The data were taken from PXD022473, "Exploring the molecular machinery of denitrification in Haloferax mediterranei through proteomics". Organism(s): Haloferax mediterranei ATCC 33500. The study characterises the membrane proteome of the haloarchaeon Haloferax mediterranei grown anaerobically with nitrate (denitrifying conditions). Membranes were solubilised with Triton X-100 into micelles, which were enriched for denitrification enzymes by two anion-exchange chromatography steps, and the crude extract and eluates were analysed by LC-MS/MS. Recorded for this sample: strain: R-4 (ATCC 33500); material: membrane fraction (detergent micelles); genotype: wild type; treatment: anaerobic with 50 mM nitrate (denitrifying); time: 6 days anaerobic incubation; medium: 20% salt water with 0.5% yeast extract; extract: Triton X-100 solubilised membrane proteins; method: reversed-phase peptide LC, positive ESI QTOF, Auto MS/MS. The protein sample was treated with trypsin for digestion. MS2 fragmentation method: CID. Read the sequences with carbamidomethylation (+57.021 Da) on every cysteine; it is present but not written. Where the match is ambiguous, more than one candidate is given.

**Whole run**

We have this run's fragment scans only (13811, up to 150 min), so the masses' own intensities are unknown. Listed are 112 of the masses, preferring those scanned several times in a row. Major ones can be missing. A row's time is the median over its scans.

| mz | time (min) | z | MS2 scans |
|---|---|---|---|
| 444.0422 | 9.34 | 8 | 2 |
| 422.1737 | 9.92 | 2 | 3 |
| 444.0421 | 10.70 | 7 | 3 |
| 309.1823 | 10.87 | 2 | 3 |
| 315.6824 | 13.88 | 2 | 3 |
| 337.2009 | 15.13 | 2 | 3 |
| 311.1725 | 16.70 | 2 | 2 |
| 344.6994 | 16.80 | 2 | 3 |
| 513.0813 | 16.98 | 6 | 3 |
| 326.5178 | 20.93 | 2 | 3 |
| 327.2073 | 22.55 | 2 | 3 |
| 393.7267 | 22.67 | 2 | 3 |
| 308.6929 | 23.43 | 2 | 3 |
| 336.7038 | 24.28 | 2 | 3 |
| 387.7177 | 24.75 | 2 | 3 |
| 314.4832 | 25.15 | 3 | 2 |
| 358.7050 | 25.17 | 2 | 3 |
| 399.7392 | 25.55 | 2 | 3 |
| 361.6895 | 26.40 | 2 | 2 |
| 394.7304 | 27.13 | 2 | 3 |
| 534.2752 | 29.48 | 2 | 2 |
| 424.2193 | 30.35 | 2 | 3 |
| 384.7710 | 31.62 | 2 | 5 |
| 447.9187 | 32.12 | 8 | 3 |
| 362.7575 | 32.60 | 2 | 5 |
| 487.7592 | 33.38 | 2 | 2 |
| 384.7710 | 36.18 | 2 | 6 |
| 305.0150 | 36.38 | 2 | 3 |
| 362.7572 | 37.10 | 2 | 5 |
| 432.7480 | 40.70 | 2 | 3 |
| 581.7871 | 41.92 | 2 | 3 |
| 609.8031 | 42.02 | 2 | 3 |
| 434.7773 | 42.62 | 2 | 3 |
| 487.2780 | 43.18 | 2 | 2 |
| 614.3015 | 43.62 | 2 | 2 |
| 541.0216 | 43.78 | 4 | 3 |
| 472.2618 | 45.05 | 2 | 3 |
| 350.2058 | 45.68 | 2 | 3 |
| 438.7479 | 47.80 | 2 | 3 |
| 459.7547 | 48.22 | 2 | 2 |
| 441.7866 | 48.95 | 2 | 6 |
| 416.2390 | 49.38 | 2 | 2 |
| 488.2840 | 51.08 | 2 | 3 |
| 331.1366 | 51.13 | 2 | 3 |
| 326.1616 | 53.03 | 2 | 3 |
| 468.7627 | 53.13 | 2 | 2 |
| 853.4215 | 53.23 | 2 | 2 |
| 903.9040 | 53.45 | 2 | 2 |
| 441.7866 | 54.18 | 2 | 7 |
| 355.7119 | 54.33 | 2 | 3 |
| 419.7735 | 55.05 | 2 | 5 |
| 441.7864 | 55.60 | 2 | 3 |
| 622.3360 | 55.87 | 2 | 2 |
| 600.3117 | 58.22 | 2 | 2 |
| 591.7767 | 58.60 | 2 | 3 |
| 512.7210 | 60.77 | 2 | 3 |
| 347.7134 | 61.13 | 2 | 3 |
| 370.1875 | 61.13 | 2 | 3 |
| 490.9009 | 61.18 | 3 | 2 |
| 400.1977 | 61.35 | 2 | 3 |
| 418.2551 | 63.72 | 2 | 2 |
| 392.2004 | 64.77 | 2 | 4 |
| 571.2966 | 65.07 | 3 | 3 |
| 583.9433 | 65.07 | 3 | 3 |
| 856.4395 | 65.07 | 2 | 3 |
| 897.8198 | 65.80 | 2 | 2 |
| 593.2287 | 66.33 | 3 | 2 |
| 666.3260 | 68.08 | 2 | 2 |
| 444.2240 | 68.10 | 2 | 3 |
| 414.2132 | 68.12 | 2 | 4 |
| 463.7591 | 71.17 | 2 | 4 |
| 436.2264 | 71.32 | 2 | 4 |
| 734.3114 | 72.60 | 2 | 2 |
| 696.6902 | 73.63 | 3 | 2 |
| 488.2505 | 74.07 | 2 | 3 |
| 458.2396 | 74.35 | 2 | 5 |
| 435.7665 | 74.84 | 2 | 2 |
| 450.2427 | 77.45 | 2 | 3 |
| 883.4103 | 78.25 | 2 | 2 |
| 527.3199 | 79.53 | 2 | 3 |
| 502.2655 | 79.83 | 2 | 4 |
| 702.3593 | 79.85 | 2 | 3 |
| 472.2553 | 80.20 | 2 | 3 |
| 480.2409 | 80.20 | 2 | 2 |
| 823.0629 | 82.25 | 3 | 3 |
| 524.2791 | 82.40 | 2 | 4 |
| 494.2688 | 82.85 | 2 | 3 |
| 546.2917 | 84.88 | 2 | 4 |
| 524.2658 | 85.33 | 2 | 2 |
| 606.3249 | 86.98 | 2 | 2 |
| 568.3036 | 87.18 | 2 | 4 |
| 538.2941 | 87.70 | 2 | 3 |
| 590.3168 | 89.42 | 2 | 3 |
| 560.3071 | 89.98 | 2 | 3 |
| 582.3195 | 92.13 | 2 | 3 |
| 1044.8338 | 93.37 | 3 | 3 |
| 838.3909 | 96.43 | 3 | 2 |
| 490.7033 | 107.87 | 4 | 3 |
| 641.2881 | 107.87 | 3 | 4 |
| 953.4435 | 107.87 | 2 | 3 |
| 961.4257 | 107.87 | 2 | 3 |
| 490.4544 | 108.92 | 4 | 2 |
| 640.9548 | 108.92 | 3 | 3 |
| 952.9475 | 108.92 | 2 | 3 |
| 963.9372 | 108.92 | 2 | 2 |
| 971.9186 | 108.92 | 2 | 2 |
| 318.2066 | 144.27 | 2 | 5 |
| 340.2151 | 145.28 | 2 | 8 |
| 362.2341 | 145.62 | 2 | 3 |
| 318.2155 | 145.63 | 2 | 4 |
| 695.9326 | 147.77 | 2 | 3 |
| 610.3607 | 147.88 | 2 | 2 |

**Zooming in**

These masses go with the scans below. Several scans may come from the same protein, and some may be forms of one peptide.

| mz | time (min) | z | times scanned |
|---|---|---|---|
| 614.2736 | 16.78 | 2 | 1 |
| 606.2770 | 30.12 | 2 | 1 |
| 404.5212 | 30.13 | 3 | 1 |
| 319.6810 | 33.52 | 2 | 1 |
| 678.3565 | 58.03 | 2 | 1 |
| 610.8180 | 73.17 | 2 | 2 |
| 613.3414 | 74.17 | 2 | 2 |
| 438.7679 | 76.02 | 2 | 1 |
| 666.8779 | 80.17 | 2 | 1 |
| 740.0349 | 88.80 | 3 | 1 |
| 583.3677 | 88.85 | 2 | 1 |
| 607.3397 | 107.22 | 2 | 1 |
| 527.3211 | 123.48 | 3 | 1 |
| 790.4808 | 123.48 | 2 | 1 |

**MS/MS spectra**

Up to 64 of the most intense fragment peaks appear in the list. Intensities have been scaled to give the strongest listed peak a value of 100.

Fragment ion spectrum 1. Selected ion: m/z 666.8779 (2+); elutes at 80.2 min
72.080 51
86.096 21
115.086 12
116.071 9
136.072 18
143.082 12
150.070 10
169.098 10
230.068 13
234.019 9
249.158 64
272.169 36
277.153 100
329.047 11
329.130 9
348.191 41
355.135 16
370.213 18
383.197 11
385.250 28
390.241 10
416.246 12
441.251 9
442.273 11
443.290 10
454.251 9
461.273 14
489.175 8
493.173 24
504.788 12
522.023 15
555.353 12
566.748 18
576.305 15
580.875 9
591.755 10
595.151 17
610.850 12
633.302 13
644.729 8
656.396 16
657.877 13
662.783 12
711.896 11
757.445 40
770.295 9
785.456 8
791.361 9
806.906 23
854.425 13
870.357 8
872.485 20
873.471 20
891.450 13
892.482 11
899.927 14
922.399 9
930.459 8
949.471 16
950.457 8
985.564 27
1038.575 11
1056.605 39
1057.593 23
Peak annotations: y2 +PR 272.169, y3 +L 385.250, y4 +G 442.273, y5 +L 555.353, y6 +T 656.396, y7 +T 757.445, y8 +D 872.485, y9 +L 985.564, y10 +A 1056.605, b2 +LY 277.153, b3 +A 348.191, b4 +L 461.273, b5 +D 576.305, y10-H2O 1038.575, b8-H2O 873.471, a2 249.158, precursor-H2O++ 657.877, Imm-L/I 86.096, Imm-Y 136.072
Match: LYALDTTLGLPR
Confidence: 0.99

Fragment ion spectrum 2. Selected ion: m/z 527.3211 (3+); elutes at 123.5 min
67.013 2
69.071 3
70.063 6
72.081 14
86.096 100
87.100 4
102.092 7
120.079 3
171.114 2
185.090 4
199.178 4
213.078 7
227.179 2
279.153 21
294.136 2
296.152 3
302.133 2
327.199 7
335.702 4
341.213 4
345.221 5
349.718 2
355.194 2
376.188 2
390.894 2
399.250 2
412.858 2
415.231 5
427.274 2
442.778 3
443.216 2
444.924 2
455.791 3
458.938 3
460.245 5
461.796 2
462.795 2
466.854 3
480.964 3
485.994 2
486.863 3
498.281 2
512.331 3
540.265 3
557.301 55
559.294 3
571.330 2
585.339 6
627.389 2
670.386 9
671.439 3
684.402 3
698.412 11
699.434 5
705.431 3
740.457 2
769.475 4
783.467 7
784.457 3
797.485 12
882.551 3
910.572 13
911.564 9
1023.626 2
Peak annotations: y3 +AVR 345.221, y4 +D 460.245, y5 +P 557.301, y5++ 279.153, y6 +I 670.386, y6++ 335.702, y7 +I 783.467, y8 +V 882.551, y13++ 705.431, b2 +IG 171.114, b4 +PF 415.231, b6 +GL 585.339, b7 +L 698.412, b8 +V 797.485, b9 +I 910.572, y4-NH3 443.216, y5-NH3 540.265, Imm-P 70.063, Imm-V 72.081, Imm-L/I 86.096, Imm-F 120.079, Imm-L/I isotope 87.100
Match: IGPFGLLVIIPDAVR
Confidence: 0.99

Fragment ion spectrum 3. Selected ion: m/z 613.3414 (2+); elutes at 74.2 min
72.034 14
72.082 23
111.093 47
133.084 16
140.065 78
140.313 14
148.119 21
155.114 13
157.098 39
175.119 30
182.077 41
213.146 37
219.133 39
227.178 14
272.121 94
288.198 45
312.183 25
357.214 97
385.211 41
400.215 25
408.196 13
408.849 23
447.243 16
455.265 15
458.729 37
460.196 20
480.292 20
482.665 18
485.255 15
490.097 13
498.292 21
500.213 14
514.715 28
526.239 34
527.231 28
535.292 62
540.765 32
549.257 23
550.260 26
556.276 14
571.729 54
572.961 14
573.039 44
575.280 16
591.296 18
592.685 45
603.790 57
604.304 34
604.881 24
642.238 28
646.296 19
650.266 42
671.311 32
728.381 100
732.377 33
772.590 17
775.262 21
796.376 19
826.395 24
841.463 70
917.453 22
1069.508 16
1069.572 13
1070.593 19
Peak annotations: y1 +R 175.119, y2 +L 288.198, y6 728.381, y7 +L 841.463, y9 +DL 1069.572, y9++ 535.292, b2 +VG 157.098, b3 +D 272.121, b4 +L 385.211, b5 +L 498.292, Imm-V 72.082
Match: VGDLLDPEVLR
Confidence: 0.99

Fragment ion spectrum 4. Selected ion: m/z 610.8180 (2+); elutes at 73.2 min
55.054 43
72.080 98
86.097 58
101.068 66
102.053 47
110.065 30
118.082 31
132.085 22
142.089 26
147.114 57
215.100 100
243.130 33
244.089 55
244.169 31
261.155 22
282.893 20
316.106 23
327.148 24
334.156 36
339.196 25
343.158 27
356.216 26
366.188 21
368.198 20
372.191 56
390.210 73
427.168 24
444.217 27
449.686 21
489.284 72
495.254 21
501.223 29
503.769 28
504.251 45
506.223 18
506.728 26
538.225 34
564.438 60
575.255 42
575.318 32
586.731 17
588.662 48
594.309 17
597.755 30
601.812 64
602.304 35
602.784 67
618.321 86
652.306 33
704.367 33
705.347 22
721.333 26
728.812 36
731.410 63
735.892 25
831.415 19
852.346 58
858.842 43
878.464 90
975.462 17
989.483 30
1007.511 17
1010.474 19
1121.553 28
Peak annotations: y1 +K 147.114, y3 +GW 390.210, y4 +V 489.284, y5 +E 618.321, y6 +L 731.410, y7 +F 878.464, y8++ +Q 503.769, y9 +D 1121.553, b2 +VD 215.100, b3 +Q 343.158, b7 831.415, y8-NH3 989.483, y8-NH3++ 495.254, precursor-H2O++ 601.812, precursor-NH3++ 602.304, Imm-V 72.080, Imm-L/I 86.097, Imm-E 102.053
Match: VDQFLEVGWK
Confidence: 0.99

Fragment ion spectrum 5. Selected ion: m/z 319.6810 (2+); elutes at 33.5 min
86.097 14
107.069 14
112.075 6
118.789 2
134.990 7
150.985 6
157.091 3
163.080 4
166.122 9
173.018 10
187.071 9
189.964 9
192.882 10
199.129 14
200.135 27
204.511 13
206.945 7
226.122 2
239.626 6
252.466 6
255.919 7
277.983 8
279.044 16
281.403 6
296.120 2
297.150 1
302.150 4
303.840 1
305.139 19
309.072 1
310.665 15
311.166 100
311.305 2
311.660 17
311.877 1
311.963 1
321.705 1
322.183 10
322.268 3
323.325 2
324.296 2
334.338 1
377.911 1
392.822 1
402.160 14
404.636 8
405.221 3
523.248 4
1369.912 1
Peak annotations: -
Match: unidentified

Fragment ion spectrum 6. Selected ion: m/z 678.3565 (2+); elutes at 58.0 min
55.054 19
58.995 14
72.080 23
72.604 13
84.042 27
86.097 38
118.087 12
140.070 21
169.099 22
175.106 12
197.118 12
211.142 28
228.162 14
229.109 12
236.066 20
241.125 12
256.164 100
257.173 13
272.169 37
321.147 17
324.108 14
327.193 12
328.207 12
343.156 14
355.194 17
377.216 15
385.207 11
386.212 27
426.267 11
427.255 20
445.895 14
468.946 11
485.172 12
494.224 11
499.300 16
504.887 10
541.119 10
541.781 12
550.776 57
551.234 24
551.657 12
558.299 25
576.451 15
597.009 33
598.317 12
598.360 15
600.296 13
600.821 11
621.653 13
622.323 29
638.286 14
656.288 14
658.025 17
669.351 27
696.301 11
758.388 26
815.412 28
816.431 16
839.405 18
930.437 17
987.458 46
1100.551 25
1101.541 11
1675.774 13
Peak annotations: y2 +PR 272.169, y3 +N 386.212, y4 +I 499.300, y5 +V 598.360, y6 +C 758.388, y7 +G 815.412, y8 +N(deam) 930.437, y9 +G 987.458, y10 +L 1100.551, y10++ 550.776, b3 +VGV 256.164, b5 +LG 426.267, b7 +N(deam)G 598.317, b9-H2O 839.405, precursor-H2O++ 669.351, int. LGN(deam)G 343.156, int. VLGN(deam) 385.207, Imm-V 72.080, Imm-L/I 86.097
Match: VGVLGN(deam)GCVINPR
Confidence: 0.99

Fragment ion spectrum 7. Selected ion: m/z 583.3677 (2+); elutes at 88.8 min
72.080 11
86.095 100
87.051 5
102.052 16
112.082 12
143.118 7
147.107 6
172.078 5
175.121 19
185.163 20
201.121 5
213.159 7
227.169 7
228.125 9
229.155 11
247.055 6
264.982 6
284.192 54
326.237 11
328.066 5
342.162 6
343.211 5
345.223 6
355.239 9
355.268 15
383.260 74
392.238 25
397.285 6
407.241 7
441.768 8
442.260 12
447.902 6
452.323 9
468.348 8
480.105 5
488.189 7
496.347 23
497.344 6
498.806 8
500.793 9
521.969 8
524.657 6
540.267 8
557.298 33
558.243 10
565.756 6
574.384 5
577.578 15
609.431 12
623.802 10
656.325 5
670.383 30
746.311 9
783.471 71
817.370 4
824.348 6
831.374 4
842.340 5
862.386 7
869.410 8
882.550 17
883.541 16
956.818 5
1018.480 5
Relative to scan 2, this peptide measures about 414.22 Da lighter. Shared peaks include that scan's y3, y5, y6, y7 and y8. Moved by the same mass: that scan's b7 to 284.192 (b3 here), b8 to 383.260 (b4 here), b9 to 496.347 (b5 here).
Peak annotations: y1 +R 175.121, y3 +AV 345.223, y5 +PD 557.298, y6 +I 670.383, y7 +I 783.471, y7++ 392.238, y8 +V 882.550, y8++ 441.768, b3 +GLL 284.192, b4 +V 383.260, b5 +I 496.347, b6 +I 609.431, y5-NH3 540.267, a2 143.118, a4 355.268, int. LV-CO 185.163, int. LV 213.159, Imm-V 72.080, Imm-L/I 86.095
Match: GLLVIIPDAVR
Confidence: 0.99

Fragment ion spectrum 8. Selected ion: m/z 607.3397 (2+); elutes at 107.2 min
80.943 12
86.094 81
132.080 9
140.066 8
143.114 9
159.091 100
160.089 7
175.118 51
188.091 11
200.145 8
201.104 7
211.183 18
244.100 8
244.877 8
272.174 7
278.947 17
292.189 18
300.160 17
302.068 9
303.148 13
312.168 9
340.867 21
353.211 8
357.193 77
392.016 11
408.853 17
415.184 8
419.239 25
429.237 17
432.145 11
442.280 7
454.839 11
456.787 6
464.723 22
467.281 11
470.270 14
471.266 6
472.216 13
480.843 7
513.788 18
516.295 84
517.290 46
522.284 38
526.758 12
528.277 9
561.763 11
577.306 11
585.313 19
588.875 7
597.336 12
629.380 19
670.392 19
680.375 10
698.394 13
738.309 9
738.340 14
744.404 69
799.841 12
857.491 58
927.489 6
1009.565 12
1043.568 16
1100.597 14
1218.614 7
Peak annotations: y1 +R 175.118, y3 +ML 419.239, y4 +P 516.295, y5 +I 629.380, y6 +D 744.404, y7 +L 857.491, y8 +W 1043.568, y8++ 522.284, y9 +G 1100.597, b3 +IGW 357.193, b4 +L 470.270, b5 +D 585.313, b6 +I 698.394, b6-H2O 680.375, a4 442.280, a6 670.392, int. GWLD 472.216, int. WLDI 528.277, Imm-L/I 86.094, Imm-W 159.091
Match: IGWLDIPMLR
Confidence: 0.99

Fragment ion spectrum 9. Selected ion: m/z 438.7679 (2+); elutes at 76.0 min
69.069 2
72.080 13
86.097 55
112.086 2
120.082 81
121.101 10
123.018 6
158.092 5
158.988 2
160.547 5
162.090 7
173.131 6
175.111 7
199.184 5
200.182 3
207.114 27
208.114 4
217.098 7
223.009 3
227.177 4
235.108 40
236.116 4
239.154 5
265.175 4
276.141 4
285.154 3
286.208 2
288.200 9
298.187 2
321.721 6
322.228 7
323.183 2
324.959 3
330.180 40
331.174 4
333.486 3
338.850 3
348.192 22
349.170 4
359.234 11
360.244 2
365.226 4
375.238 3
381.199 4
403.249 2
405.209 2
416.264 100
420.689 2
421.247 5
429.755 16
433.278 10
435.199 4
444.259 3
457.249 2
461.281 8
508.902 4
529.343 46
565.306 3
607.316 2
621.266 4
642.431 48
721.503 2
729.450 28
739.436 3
Peak annotations: y2 +LR 288.200, y3 +A 359.234, y4 +G 416.264, y5 +I 529.343, y5++ 265.175, y6 +L 642.431, y6++ 321.721, y7 +S 729.450, b2 +FS 235.108, b3 +L 348.192, b4 +I 461.281, y1-NH3 158.092, b2-H2O 217.098, b3-H2O 330.180, a2 207.114, a4 433.278, precursor-H2O++ 429.755, int. LI 227.177, Imm-L/I 86.097, Imm-R-NH3 112.086, Imm-F 120.082
Match: FSLIGALR
Confidence: 0.99

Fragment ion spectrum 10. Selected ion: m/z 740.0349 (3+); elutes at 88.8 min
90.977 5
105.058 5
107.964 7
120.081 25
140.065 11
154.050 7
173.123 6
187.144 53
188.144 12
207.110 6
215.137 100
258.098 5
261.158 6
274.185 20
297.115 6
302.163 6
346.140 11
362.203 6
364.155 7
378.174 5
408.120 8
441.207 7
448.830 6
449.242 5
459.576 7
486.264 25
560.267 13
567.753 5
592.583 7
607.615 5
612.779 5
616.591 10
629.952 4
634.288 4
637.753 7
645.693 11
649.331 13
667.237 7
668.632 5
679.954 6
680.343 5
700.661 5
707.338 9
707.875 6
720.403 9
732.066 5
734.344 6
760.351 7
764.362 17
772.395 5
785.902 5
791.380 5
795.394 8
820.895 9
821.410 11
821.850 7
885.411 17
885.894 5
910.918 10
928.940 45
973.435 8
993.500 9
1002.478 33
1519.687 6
Peak annotations: y2 +VR 274.185, y4 +PD 486.264, y11++ 649.331, y13++ +DD 764.362, y14++ +I 820.895, y15++ +E 885.411, y16++ +S 928.940, y17++ +F 1002.478, b2 +TL 215.137, b3 +F 362.203, b4 +S 449.242, b5-H2O 560.267, a2 187.144, precursor-NH3+++ 734.344, int. LF 261.158, Imm-F 120.081
Match: TLFSEIDDLREQGLDPDVR
Confidence: 0.90

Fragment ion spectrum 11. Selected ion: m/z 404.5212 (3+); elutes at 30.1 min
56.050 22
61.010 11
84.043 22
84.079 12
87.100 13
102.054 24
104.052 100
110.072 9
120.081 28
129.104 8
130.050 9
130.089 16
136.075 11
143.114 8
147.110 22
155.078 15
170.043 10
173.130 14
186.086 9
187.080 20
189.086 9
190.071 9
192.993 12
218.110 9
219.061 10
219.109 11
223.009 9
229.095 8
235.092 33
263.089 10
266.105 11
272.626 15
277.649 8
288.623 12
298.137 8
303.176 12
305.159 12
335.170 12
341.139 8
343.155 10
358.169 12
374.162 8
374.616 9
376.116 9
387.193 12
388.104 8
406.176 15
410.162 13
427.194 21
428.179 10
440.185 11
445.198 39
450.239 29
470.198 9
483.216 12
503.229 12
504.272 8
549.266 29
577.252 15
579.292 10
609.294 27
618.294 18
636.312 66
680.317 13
Peak annotations: y2 +QR 303.176, y3 +F 450.239, y4 +E 579.292, y5 +G 636.312, b2 +ST 189.086, b4 +GQ 374.162, b5 +A 445.198, y5-H2O 618.294, y9-H2O++ 503.229, b5-H2O 427.194, b5-NH3 428.179, a3 218.110, int. TGQA 358.169, Imm-E-H2O 84.043, Imm-E 102.054, Imm-M 104.052, Imm-F 120.081
Match: STGQAMGEFQR
Confidence: 0.99

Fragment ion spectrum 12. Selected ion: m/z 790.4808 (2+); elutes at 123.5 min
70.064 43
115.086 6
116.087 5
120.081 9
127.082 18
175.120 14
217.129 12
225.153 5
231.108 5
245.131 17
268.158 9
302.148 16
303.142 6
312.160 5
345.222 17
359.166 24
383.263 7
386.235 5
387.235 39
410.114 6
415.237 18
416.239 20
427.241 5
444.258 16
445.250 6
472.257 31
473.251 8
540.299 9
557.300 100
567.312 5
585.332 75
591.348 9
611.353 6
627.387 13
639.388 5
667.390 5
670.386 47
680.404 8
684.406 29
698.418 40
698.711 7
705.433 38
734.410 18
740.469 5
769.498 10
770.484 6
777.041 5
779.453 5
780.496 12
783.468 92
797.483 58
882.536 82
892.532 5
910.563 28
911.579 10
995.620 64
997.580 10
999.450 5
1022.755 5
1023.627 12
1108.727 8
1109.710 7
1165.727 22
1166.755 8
Same neutral mass as scan 2, in a different charge state and at about the same time. Shared peaks include scan 2's b8, b9, y3, y5, y6, y7, y8 and y13++.
Peak annotations: y1 +R 175.120, y3 +AV 345.222, y5 +PD 557.300, y6 +I 670.386, y7 +I 783.468, y8 +V 882.536, y9 +L 995.620, y10 +L 1108.727, y11 +G 1165.727, y13++ +PF 705.433, b4 415.237, b5 +G 472.257, b6 +L 585.332, b7 +L 698.418, b8 +V 797.483, b9 +I 910.563, b7-H2O 680.404, a4 387.235, a5 444.258, a8 769.498, int. GPF 302.148, int. GLLV 383.263, int. PFGLLV 627.387, Imm-P 70.064, Imm-F 120.081
Match: IGPFGLLVIIPDAVR
Confidence: 0.99

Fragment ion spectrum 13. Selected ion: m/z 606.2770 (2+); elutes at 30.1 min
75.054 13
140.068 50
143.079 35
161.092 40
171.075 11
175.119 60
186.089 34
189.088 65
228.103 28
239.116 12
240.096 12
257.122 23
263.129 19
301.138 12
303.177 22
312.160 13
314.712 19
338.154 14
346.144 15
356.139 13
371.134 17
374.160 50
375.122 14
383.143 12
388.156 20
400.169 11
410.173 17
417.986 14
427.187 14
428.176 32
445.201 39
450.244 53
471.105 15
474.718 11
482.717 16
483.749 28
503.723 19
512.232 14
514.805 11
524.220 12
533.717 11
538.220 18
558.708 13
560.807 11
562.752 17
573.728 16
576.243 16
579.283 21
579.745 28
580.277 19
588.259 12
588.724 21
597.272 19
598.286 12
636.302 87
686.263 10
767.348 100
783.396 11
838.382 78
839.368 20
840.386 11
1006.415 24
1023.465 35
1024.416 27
The same neutral mass as scan 11, at another charge and at about the same time. Shared peaks include scan 11's b2, b4, b5, y2, y3, y4 and y5.
Peak annotations: y1 +R 175.119, y2 +Q 303.177, y3 +F 450.244, y4 +E 579.283, y5 +G 636.302, y6 +M 767.348, y7 +A 838.382, y9 +GQ 1023.465, y9++ 512.232, y10++ +T 562.752, b2 +ST 189.088, b4 +GQ 374.160, b5 +A 445.201, b6 +M 576.243, y8-H2O++ 474.718, y9-NH3++ 503.723, b2-H2O 171.075, b5-H2O 427.187, b5-NH3 428.176, a2 161.092, precursor-H2O++ 597.272, int. GQA 257.122
Match: STGQAMGEFQR
Confidence: 0.99

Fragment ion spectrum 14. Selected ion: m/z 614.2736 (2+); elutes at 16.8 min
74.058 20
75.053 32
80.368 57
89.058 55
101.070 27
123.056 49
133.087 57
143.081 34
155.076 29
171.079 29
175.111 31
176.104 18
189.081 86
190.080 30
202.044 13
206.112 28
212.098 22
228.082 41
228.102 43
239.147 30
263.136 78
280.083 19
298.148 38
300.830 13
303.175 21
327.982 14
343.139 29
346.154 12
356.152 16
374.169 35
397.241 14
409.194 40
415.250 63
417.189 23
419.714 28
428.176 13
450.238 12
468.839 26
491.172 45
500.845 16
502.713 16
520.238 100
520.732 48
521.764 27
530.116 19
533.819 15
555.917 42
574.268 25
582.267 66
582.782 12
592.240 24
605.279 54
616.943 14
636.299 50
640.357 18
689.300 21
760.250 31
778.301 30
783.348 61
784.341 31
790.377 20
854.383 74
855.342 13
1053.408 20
Compared with scan 11, the neutral mass is about 15.99 Da heavier. The peaks in common include scan 11's b4, y2, y3 and y5.
Peak annotations: y2 +QR 303.175, y3 +F 450.238, y5 +GE 636.299, y6 +M(ox) 783.348, y7 +A 854.383, y9++ +GQ 520.238, b4 374.169, b6 +AM(ox) 592.240, b8 +GE 778.301, b2-H2O 171.079, b3-H2O 228.102, b4-H2O 356.152, b5-NH3 428.176, precursor-H2O++ 605.279, Imm-Q 101.070
Match: STGQAM(ox)GEFQR
Confidence: 0.99

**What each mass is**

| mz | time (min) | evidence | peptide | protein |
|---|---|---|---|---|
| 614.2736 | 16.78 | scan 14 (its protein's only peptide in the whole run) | STGQAM(ox)GEFQR | tatAE (rests on one peptide) |
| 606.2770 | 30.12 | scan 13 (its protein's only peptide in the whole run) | STGQAMGEFQR | tatAE (rests on one peptide) |
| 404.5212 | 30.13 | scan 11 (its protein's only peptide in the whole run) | STGQAMGEFQR | tatAE (rests on one peptide) |
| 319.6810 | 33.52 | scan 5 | unassigned | - |
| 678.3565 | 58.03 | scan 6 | VGVLGN(deam)GCVINPR | purA |
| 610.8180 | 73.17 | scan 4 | VDQFLEVGWK | nuoH |
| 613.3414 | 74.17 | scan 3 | VGDLLDPEVLR | purA |
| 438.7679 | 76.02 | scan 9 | FSLIGALR | nuoH |
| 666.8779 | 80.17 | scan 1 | LYALDTTLGLPR | YbhB/YbcL family Raf kinase inhibitor-like protein (A0A4P8PAN5) |
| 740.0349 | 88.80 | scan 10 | TLFSEIDDLREQGLDPDVR | purA |
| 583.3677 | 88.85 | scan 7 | GLLVIIPDAVR | nuoH |
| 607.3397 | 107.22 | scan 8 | IGWLDIPMLR | purA |
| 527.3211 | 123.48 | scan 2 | IGPFGLLVIIPDAVR | nuoH |
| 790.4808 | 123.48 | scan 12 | IGPFGLLVIIPDAVR | nuoH |

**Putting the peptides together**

- Scans 2, 4, 7, 9 and 12: 4 peptides of NADH dehydrogenase (nuoH, I3R387). These scans cover residues 66-80, 155-162 and 319-328 of its 349 residues.
- Scans 3, 6, 8 and 10: 4 peptides of Adenylosuccinate synthetase (purA, I3R3P6). These scans cover residues 63-94, 146-156 and 317-326 of its 443 residues.